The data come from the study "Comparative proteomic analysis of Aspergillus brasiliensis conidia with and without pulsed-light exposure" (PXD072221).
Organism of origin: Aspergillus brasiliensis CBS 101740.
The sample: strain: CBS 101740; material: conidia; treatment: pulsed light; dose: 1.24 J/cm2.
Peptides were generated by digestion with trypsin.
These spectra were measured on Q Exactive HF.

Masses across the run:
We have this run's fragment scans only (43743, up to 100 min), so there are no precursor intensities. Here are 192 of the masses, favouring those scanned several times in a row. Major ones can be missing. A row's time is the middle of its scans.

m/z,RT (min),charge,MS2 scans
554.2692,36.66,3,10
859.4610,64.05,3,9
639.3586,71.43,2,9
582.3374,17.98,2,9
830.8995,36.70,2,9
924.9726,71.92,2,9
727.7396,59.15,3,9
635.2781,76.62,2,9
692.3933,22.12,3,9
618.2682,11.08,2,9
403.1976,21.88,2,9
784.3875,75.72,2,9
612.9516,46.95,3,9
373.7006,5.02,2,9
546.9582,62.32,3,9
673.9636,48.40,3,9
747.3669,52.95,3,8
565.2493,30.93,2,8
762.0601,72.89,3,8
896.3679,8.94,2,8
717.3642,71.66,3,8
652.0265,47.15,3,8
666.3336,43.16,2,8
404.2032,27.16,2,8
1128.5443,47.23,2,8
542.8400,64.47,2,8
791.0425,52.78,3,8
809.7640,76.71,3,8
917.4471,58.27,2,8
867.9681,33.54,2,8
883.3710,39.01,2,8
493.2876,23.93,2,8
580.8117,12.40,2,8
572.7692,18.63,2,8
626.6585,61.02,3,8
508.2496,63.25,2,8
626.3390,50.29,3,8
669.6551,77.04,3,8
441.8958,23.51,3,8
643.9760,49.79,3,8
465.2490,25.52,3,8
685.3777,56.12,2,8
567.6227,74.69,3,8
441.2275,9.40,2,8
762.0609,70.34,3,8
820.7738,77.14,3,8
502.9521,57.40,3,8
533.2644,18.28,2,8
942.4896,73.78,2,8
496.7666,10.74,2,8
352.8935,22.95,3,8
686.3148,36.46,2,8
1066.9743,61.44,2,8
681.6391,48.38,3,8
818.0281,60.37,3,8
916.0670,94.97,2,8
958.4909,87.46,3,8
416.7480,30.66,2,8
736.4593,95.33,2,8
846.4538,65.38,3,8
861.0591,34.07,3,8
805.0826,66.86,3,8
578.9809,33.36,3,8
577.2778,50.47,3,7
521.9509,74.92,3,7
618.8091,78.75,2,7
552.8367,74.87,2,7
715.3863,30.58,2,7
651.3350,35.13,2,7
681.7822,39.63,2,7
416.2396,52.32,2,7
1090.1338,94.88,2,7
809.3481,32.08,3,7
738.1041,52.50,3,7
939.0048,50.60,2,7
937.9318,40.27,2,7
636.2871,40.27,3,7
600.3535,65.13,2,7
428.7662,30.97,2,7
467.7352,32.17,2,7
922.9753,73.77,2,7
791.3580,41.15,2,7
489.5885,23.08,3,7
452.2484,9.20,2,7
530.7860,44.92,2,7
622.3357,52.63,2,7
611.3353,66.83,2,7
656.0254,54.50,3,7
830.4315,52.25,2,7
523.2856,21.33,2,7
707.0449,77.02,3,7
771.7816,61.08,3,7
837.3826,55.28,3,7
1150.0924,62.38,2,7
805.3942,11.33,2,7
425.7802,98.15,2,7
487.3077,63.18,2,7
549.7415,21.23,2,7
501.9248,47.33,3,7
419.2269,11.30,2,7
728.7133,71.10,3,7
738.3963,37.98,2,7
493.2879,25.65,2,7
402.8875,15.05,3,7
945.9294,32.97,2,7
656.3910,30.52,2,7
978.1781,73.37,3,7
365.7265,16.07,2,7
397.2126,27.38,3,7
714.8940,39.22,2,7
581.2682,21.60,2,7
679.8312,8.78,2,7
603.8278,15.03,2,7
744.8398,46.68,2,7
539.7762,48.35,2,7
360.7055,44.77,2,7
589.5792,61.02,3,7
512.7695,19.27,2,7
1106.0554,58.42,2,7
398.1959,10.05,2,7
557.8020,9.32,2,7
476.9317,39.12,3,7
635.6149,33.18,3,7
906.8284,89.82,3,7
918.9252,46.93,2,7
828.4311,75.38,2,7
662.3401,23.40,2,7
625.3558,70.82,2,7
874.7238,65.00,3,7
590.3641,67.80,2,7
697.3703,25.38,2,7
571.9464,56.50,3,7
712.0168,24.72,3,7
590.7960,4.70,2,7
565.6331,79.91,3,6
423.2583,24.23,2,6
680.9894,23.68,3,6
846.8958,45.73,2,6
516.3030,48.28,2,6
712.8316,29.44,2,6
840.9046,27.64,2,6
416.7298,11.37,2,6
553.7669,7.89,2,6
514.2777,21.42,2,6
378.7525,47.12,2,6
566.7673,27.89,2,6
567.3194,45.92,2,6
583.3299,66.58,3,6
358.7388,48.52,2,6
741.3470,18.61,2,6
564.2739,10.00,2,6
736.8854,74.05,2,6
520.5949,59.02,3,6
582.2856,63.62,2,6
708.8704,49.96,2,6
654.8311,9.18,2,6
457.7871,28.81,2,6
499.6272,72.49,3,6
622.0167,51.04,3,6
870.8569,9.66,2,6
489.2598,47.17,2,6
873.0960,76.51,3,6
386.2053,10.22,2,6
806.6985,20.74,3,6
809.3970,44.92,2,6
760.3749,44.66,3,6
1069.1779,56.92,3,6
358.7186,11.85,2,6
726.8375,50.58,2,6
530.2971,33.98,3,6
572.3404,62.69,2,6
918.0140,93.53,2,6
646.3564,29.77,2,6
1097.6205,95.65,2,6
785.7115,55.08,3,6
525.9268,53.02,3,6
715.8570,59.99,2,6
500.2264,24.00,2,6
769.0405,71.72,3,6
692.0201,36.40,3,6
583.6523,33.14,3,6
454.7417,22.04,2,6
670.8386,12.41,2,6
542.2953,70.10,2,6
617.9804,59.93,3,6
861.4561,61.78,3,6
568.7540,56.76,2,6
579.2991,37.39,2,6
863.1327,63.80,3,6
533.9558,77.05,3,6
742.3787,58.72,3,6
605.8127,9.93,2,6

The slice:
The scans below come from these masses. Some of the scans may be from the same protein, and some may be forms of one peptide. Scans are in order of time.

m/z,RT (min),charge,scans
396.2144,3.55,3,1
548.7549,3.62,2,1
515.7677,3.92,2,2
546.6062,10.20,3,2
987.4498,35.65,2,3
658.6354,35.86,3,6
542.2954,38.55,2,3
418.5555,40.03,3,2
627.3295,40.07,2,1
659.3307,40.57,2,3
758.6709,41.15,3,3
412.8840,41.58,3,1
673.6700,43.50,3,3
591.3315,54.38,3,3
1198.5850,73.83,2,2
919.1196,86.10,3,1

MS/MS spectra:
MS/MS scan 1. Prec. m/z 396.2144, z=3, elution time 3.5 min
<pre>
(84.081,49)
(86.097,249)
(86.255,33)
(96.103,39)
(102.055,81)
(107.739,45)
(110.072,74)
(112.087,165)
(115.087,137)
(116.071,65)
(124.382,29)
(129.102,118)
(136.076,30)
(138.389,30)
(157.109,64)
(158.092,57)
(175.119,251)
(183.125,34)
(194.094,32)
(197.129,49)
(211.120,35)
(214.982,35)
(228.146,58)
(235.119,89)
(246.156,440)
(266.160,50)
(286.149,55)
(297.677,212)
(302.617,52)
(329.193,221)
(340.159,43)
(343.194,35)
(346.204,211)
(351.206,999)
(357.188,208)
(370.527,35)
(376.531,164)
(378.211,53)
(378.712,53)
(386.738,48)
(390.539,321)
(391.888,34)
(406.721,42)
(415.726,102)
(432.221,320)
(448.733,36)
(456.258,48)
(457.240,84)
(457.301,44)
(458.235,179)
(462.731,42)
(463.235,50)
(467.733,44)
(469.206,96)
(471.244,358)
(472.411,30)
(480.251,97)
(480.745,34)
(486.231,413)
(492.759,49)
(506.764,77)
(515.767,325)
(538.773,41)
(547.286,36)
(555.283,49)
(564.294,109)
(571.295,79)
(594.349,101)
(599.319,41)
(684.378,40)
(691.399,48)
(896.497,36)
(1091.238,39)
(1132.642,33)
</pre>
Peptide: RAEELRGEAR
Certainty: high
Labelled peaks: 175.12 y1 +R | 246.16 y2 +A | 432.22 y4 +GE | 351.21 y6(2+) +LR | 415.73 y7(2+) +E | 480.25 y8(2+) +E | 515.77 y9(2+) +A | 228.15 b2 +RA | 357.19 b3 +E | 486.23 b4 +E | 599.32 b5 +L | 378.21 b6(2+) +R | 406.72 b7(2+) +G | 471.24 b8(2+) +E | 506.76 b9(2+) +A | 157.11 y1-18 | 158.09 y1-17 | 571.30 y5-17 | 286.15 y5-17(2+) | 684.38 y6-17 | 211.12 b2-17 | 340.16 b3-17 | 469.21 b4-17 | 462.73 b8-17(2+) | 329.19 a3 | 458.24 a4 | 390.54 parent-17(3+) | 456.26 ELRG internal | 86.10 immonium L/I | 102.06 immonium E | 112.09 immonium R-17

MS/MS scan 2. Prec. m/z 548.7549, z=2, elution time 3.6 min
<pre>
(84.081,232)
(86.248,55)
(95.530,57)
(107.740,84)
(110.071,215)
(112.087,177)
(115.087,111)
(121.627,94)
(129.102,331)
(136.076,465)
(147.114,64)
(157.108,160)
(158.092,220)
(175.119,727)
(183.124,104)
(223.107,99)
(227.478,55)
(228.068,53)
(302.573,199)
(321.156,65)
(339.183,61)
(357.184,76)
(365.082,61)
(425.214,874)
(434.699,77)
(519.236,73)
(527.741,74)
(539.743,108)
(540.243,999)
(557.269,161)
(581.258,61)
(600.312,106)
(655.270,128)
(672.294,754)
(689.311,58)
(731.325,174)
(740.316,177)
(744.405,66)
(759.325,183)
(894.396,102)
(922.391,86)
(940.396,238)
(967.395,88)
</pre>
Peptide: RAEAEDSYR
Certainty: high
Labelled peaks: 175.12 y1 +R | 425.21 y3 +SY | 540.24 y4 +D | 740.32 y6 +AE | 940.40 y8 +AE | 357.18 b3 +RAE | 557.27 b5 +AE | 672.29 b6 +D | 759.33 b7 +S | 922.39 b8 +Y | 157.11 y1-18 | 158.09 y1-17 | 321.16 y2-17 | 339.18 b3-18 | 655.27 b6-17 | 894.40 a8 | 539.74 parent-18(2+) | 112.09 immonium R-17 | 136.08 immonium Y

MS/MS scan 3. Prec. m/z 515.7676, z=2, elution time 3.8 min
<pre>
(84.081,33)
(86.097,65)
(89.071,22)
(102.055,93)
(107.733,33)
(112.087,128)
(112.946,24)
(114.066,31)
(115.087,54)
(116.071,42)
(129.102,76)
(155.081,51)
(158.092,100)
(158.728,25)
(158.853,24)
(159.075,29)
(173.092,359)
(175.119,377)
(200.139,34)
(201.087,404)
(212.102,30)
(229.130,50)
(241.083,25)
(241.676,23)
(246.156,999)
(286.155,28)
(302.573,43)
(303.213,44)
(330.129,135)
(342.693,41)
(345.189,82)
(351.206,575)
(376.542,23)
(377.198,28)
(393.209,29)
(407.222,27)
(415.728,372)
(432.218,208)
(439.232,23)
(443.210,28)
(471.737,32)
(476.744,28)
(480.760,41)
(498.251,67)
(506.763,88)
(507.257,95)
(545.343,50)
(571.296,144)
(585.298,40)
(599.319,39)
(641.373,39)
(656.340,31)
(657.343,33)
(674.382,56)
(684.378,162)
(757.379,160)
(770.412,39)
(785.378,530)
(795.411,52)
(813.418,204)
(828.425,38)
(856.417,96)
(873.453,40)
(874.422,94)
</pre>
Relative to scan 1, this peptide measures about 156.10 Da lighter. Recurring here: scan 1's y1, y2, y4, y6(2+) and y7(2+). Moved by the same mass: that scan's b3 to 201.09 (b2 here), b4 to 330.13 (b3 here), b5 to 443.21 (b4 here).
Peptide: AEELRGEAR
Certainty: high
Labelled peaks: 175.12 y1 +R | 246.16 y2 +A | 432.22 y4 +GE | 351.21 y6(2+) +LR | 415.73 y7(2+) +E | 201.09 b2 +AE | 330.13 b3 +E | 443.21 b4 +L | 599.32 b5 +R | 656.34 b6 +G | 785.38 b7 +E | 856.42 b8 +A | 158.09 y1-17 | 229.13 y2-17 | 571.30 y5-17 | 684.38 y6-17 | 342.69 y6-17(2+) | 813.42 y7-17 | 471.74 y8-17(2+) | 173.09 a2 | 757.38 a7 | 828.43 a8 | 506.76 parent-18(2+) | 507.26 parent-17(2+) | 86.10 immonium L/I | 102.06 immonium E | 112.09 immonium R-17

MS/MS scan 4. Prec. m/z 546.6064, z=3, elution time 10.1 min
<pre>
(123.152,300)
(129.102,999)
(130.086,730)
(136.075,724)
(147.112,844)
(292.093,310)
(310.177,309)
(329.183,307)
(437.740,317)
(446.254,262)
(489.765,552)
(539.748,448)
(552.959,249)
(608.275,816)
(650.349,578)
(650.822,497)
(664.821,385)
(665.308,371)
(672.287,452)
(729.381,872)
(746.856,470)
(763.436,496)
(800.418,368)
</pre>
Peptide: RAEAEDSYRHIYK
Certainty: fairly high
Labelled peaks: 147.11 y1 +K | 310.18 y2 +Y | 672.29 b6 | 539.75 b9(2+) +SYR | 608.28 b10(2+) +H | 664.82 b11(2+) +I | 129.10 y1-18 | 130.09 y1-17 | 136.08 immonium Y

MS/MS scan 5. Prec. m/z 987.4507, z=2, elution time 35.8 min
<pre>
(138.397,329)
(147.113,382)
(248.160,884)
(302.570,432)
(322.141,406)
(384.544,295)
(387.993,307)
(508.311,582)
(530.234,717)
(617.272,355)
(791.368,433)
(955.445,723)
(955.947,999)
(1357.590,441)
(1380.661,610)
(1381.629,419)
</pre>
Peptide: TYGAHSSETM[Oxidation]QAADFLTK
Certainty: fairly high
Labelled peaks: 147.11 y1 +K | 248.16 y2 +T | 508.31 y4 +FL | 791.37 y14(2+) | 322.14 b3 +TYG | 530.23 b5 +AH | 617.27 b6 +S | 1380.66 y13-64 | 955.45 parent-64(2+) | 955.95 parent-64(2+) 13C

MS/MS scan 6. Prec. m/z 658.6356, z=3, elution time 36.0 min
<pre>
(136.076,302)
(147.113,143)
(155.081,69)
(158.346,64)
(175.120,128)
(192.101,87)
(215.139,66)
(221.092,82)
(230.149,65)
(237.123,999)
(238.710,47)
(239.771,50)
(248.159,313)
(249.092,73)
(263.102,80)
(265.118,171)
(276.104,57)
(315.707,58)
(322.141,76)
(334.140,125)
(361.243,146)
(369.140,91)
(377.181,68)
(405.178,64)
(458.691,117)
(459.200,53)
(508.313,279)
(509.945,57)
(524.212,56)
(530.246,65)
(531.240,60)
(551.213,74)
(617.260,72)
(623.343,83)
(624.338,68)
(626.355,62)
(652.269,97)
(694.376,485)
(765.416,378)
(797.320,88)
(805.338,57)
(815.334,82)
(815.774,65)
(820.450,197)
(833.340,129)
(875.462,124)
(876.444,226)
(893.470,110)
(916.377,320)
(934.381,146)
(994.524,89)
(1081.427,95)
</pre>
Same neutral mass as scan 5, in a different charge state and at about the same time. The peaks in common include scan 5's b3, b5, b6, y1, y2 and y4.
Peptide: TYGAHSSETM[Oxidation]QAADFLTK
Certainty: high
Labelled peaks: 147.11 y1 +K | 248.16 y2 +T | 361.24 y3 +L | 508.31 y4 +F | 623.34 y5 +D | 694.38 y6 +A | 765.42 y7 +A | 893.47 y8 +Q | 265.12 b2 +TY | 322.14 b3 +G | 530.25 b5 +AH | 617.26 b6 +S | 833.34 b8 +SE | 934.38 b9 +T | 1081.43 b10 +M[Oxidation] | 230.15 y2-18 | 875.46 y8-18 | 876.44 y8-17 | 815.33 b8-18 | 916.38 b9-18 | 458.69 b9-18(2+) | 237.12 a2 | 215.14 LT internal | 221.09 YG internal | 249.09 TM[Oxidation] internal | 263.10 DF internal | 276.10 M[Oxidation]Q internal | 334.14 ADF internal | 405.18 AADF internal | 136.08 immonium Y

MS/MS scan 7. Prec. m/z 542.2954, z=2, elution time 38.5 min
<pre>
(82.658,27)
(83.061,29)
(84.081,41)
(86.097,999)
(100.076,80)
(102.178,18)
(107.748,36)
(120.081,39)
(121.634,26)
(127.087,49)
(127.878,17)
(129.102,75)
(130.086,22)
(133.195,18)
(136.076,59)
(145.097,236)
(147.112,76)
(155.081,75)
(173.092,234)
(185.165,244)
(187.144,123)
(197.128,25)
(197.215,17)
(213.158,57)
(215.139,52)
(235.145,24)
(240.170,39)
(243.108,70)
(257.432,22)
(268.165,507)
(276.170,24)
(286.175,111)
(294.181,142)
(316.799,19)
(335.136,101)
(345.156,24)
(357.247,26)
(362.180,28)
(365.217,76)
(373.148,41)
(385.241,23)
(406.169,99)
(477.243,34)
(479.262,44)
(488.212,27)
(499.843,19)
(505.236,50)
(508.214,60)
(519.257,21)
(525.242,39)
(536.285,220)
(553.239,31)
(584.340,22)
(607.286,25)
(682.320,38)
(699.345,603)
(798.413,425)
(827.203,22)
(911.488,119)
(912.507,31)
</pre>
Peptide: ATIVYGNAFK
Certainty: high
Labelled peaks: 147.11 y1 +K | 294.18 y2 +F | 365.22 y3 +A | 479.26 y4 +N | 536.29 y5 +G | 699.35 y6 +Y | 798.41 y7 +V | 911.49 y8 +I | 173.09 b2 +AT | 286.18 b3 +I | 385.24 b4 +V | 129.10 y1-18 | 130.09 y1-17 | 276.17 y2-18 | 519.26 y5-17 | 682.32 y6-17 | 155.08 b2-18 | 268.17 b3-18 | 145.10 a2 | 357.25 a4 | 185.17 IV-28 internal | 187.14 TI-28 internal | 197.13 TI-18 internal | 213.16 IV internal | 215.14 TI internal | 243.11 GNA internal | 335.14 YGN internal | 406.17 YGNA internal | 84.08 immonium K-17 | 86.10 immonium L/I | 120.08 immonium F | 136.08 immonium Y

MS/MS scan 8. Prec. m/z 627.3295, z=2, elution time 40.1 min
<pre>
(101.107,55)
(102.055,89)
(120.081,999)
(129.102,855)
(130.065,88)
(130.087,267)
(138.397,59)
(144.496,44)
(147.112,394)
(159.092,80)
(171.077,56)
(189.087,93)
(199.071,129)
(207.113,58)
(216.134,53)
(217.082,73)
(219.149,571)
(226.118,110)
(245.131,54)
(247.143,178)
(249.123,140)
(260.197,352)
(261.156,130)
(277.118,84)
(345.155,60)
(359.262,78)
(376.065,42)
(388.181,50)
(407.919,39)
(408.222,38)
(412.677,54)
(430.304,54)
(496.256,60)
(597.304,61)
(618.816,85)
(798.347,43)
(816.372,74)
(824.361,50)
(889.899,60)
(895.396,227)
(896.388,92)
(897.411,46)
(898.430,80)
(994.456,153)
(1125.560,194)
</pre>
Peptide: KGSDYSWAVLK
Certainty: high
Labelled peaks: 147.11 y1 +K | 260.20 y2 +L | 359.26 y3 +V | 430.30 y4 +A | 1125.56 y10 | 388.18 b4 | 824.36 b7 +YSW | 412.68 b7(2+) | 895.40 b8 +A | 994.46 b9 +V | 129.10 y1-18 | 130.09 y1-17 | 101.11 a1 | 618.82 parent-17(2+) | 345.16 SWA internal | 159.09 immonium W

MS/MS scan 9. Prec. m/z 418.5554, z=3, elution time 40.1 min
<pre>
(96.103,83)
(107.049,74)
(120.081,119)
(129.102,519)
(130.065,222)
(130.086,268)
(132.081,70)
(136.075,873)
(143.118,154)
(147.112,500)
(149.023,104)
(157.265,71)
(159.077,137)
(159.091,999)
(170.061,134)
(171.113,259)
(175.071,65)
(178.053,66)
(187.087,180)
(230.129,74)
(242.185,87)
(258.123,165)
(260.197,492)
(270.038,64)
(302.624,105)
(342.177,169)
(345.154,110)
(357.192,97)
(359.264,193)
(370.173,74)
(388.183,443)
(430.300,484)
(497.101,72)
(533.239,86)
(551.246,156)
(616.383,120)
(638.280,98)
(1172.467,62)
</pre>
The same neutral mass as scan 8, in a different charge state and at about the same time. Recurring here: that scan's b4, y1, y2, y3 and y4.
Peptide: KGSDYSWAVLK
Certainty: high
Labelled peaks: 147.11 y1 +K | 260.20 y2 +L | 359.26 y3 +V | 430.30 y4 +A | 616.38 y5 +W | 388.18 b4 | 551.25 b5 +Y | 638.28 b6 +S | 129.10 y1-18 | 130.09 y1-17 | 242.19 y2-18 | 370.17 b4-18 | 533.24 b5-18 | 143.12 AV-28 internal | 171.11 AV internal | 230.13 WA-28 internal | 258.12 WA internal | 345.15 SWA internal | 357.19 WAV internal | 136.08 immonium Y | 159.09 immonium W

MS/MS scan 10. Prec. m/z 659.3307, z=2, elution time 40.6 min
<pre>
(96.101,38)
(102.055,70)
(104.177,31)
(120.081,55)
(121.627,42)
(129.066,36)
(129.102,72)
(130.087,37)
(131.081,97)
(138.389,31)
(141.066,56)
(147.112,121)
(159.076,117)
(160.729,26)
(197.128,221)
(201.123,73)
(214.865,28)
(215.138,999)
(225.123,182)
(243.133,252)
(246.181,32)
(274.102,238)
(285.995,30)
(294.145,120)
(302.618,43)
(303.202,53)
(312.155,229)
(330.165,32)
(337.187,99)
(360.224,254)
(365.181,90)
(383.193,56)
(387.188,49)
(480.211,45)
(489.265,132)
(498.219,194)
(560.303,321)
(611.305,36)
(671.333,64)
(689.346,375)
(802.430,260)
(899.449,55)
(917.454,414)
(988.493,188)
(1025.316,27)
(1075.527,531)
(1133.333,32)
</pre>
Peptide: ELSADLEAEGGVK
Certainty: high
Labelled peaks: 147.11 y1 +K | 246.18 y2 +V | 303.20 y3 +G | 360.22 y4 +G | 489.27 y5 +E | 560.30 y6 +A | 689.35 y7 +E | 802.43 y8 +L | 917.45 y9 +D | 988.49 y10 +A | 1075.53 y11 +S | 243.13 b2 +EL | 330.17 b3 +S | 129.10 y1-18 | 130.09 y1-17 | 671.33 y7-18 | 899.45 y9-18 | 225.12 b2-18 | 312.16 b3-18 | 383.19 b4-18 | 498.22 b5-18 | 611.31 b6-18 | 102.06 a1 | 215.14 a2 | 131.08 SA-28 internal | 141.07 SA-18 internal | 159.08 SA internal | 201.12 LS internal | 274.10 SAD internal | 387.19 LSAD internal

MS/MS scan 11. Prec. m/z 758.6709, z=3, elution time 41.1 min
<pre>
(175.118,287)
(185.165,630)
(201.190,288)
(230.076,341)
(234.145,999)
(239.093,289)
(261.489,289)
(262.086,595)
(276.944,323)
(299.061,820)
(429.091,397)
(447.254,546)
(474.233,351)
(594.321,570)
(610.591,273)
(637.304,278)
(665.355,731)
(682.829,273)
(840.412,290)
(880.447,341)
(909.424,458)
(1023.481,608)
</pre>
Peptide: LVNM[Oxidation]YQENDQNDEAFNVSK
Certainty: fairly high
Labelled peaks: 234.15 y2 +SK | 447.25 y4 +NV | 594.32 y5 +F | 665.36 y6 +A | 909.42 y8 +DE | 1023.48 y9 +N | 474.23 b4 | 637.30 b5 +Y | 185.17 a2 | 230.08 ND internal | 262.09 NM[Oxidation] internal

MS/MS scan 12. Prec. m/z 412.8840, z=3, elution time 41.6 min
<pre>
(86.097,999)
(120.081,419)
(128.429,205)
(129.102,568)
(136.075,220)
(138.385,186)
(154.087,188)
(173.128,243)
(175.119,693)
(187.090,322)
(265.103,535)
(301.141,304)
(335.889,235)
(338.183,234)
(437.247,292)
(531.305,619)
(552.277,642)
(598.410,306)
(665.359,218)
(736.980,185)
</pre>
Peptide: KWDAALDVYR
Certainty: high
Labelled peaks: 175.12 y1 +R | 338.18 y2 +Y | 437.25 y3 +V | 552.28 y4 +D | 665.36 y5 +L | 86.10 immonium L/I | 136.08 immonium Y

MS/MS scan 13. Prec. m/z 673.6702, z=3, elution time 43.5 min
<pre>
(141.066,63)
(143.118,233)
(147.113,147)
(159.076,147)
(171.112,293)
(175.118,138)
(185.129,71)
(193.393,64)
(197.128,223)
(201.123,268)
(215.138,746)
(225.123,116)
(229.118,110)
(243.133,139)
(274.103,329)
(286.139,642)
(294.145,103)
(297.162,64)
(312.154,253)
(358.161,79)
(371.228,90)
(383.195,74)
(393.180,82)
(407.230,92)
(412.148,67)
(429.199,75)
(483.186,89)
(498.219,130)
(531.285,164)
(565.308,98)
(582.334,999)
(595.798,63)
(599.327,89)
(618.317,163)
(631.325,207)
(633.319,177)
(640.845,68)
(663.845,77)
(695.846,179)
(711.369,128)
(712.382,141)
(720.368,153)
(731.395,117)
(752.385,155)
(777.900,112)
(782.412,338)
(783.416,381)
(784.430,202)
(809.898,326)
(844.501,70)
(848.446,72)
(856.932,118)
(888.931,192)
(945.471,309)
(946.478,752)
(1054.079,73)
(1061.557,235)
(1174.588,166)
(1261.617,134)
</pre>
Compared with scan 10, this peptide measures about 701.34 Da heavier. The peaks in common include that scan's b2 and y1. Shifted by that mass: scan 10's y4 to 1061.56 (y10 here).
Peptide: ELSADLEAEGGVKSPEM[Oxidation]LK
Certainty: high
Labelled peaks: 147.11 y1 +K | 407.23 y3 +M[Oxidation]L | 633.32 y5 +PE | 720.37 y6 +S | 848.45 y7 +K | 1061.56 y10 +GGV | 531.29 y10(2+) | 595.80 y11(2+) +E | 1261.62 y12 +A | 631.33 y12(2+) | 695.85 y13(2+) +E | 752.39 y14(2+) +L | 809.90 y15(2+) +D | 888.93 y17(2+) +SA | 945.47 y18(2+) +L | 243.13 b2 +EL | 599.33 y12-64(2+) | 663.85 y13-64(2+) | 777.90 y15-64(2+) | 856.93 y17-64(2+) | 225.12 b2-18 | 312.15 b3-18 | 383.20 b4-18 | 498.22 b5-18 | 215.14 a2 | 274.10 SAD internal | 358.16 DLE internal | 429.20 ADLE internal

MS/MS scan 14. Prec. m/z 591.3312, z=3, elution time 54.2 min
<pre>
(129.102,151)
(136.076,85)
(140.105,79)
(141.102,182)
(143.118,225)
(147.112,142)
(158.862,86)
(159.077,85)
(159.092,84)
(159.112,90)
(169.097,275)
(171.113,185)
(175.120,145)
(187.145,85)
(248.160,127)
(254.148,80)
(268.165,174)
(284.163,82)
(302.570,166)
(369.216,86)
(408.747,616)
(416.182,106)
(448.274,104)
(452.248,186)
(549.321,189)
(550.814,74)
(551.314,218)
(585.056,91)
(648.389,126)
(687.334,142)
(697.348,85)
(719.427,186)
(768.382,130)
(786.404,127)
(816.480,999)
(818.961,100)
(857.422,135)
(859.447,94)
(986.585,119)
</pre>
Peptide: ASITADQVAVPAVTTVTK
Certainty: high
Labelled peaks: 147.11 y1 +K | 248.16 y2 +T | 448.27 y4 +TV | 549.32 y5 +T | 648.39 y6 +V | 719.43 y7 +A | 816.48 y8 +P | 408.75 y8(2+) | 986.59 y10 +AV | 159.08 b2 +AS | 687.33 b7 | 786.40 b8 +V | 129.10 y1-18 | 254.15 b3-18 | 768.38 b8-18 | 141.10 PA-28 internal | 143.12 VA-28 internal | 169.10 PA internal | 171.11 VA internal | 268.17 AVP internal

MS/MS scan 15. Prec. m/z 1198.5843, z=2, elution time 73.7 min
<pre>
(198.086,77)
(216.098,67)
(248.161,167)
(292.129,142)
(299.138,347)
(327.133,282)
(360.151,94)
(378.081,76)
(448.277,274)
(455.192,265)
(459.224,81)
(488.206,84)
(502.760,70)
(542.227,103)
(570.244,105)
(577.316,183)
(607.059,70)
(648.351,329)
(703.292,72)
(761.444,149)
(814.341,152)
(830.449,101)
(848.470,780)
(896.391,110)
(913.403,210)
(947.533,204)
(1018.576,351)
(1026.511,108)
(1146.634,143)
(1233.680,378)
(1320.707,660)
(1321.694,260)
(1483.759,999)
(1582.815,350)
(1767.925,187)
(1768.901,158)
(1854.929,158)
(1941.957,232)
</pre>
Peptide: YYQSSGQVYSSQAVSLAESLTK
Certainty: high
Labelled peaks: 248.16 y2 +TK | 448.28 y4 +SL | 577.32 y5 +E | 648.35 y6 +A | 761.44 y7 +L | 848.47 y8 +S | 947.53 y9 +V | 1018.58 y10 +A | 1146.63 y11 +Q | 1233.68 y12 +S | 1320.71 y13 +S | 1483.76 y14 +Y | 1582.82 y15 +V | 1767.93 y17 +GQ | 1854.93 y18 +S | 1941.96 y19 +S | 327.13 b2 +YY | 455.19 b3 +Q | 542.23 b4 +S | 814.34 b7 +SGQ | 913.40 b8 +V | 830.45 y8-18 | 1026.51 y20-18(2+) | 896.39 b8-17 | 299.14 a2 | 198.09 QS-18 internal | 216.10 QS internal | 292.13 YQ internal | 360.15 QSSG internal

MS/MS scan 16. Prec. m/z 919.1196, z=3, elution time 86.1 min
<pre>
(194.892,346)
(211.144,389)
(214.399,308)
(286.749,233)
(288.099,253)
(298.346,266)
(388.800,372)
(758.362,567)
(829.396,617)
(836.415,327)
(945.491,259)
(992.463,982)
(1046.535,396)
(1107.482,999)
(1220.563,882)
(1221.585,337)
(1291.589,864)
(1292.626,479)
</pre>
Peptide: AKFSSDLSPLMSSLALDYAYC[Carbamidomethyl]IFR
Certainty: fairly high
Labelled peaks: 758.36 y5 | 829.40 y6 +A | 992.46 y7 +Y | 1107.48 y8 +D | 1220.56 y9 +L | 1291.59 y10 +A | 836.42 b8 | 1046.54 b10 +PL | 211.14 PL internal

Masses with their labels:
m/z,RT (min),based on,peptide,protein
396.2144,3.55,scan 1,RAEELRGEAR,Nephrocystin 3-like N-terminal domain-containing protein (A0A1L9U5M6)
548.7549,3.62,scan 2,RAEAEDSYR,Nephrocystin 3-like N-terminal domain-containing protein (A0A1L9U5M6)
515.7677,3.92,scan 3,AEELRGEAR,Nephrocystin 3-like N-terminal domain-containing protein (A0A1L9U5M6)
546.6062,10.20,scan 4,RAEAEDSYRHIYK,Nephrocystin 3-like N-terminal domain-containing protein (A0A1L9U5M6)
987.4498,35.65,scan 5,TYGAHSSETM[Oxidation]QAADFLTK,Nephrocystin 3-like N-terminal domain-containing protein (A0A1L9U5M6)
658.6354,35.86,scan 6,TYGAHSSETM[Oxidation]QAADFLTK,Nephrocystin 3-like N-terminal domain-containing protein (A0A1L9U5M6)
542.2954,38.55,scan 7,ATIVYGNAFK,Nephrocystin 3-like N-terminal domain-containing protein (A0A1L9U5M6)
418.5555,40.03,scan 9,KGSDYSWAVLK,Nephrocystin 3-like N-terminal domain-containing protein (A0A1L9U5M6)
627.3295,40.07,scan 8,KGSDYSWAVLK,Nephrocystin 3-like N-terminal domain-containing protein (A0A1L9U5M6)
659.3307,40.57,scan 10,ELSADLEAEGGVK,Nephrocystin 3-like N-terminal domain-containing protein (A0A1L9U5M6)
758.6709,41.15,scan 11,LVNM[Oxidation]YQENDQNDEAFNVSK,Nephrocystin 3-like N-terminal domain-containing protein (A0A1L9U5M6)
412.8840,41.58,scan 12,KWDAALDVYR,Nephrocystin 3-like N-terminal domain-containing protein (A0A1L9U5M6)
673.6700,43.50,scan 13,ELSADLEAEGGVKSPEM[Oxidation]LK,Nephrocystin 3-like N-terminal domain-containing protein (A0A1L9U5M6)
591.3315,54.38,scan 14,ASITADQVAVPAVTTVTK,Nephrocystin 3-like N-terminal domain-containing protein (A0A1L9U5M6)
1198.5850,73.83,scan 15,YYQSSGQVYSSQAVSLAESLTK,Nephrocystin 3-like N-terminal domain-containing protein (A0A1L9U5M6)
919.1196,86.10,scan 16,AKFSSDLSPLMSSLALDYAYC[Carbamidomethyl]IFR,Nephrocystin 3-like N-terminal domain-containing protein (A0A1L9U5M6)

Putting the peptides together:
- Scans 1, 2, 3, 4, 5, 6, 7, 8, 9, 10, 11, 12, 13, 14, 15 and 16: 14 peptides of Nephrocystin 3-like N-terminal domain-containing protein (ASPBRDRAFT_162737, A0A1L9U5M6). These scans cover residues 840-858, 867-884, 988-1016, 1034-1055, 1121-1131, 1144-1167, 1174-1201, 1255-1267 and 1295-1304 of its 2001 residues.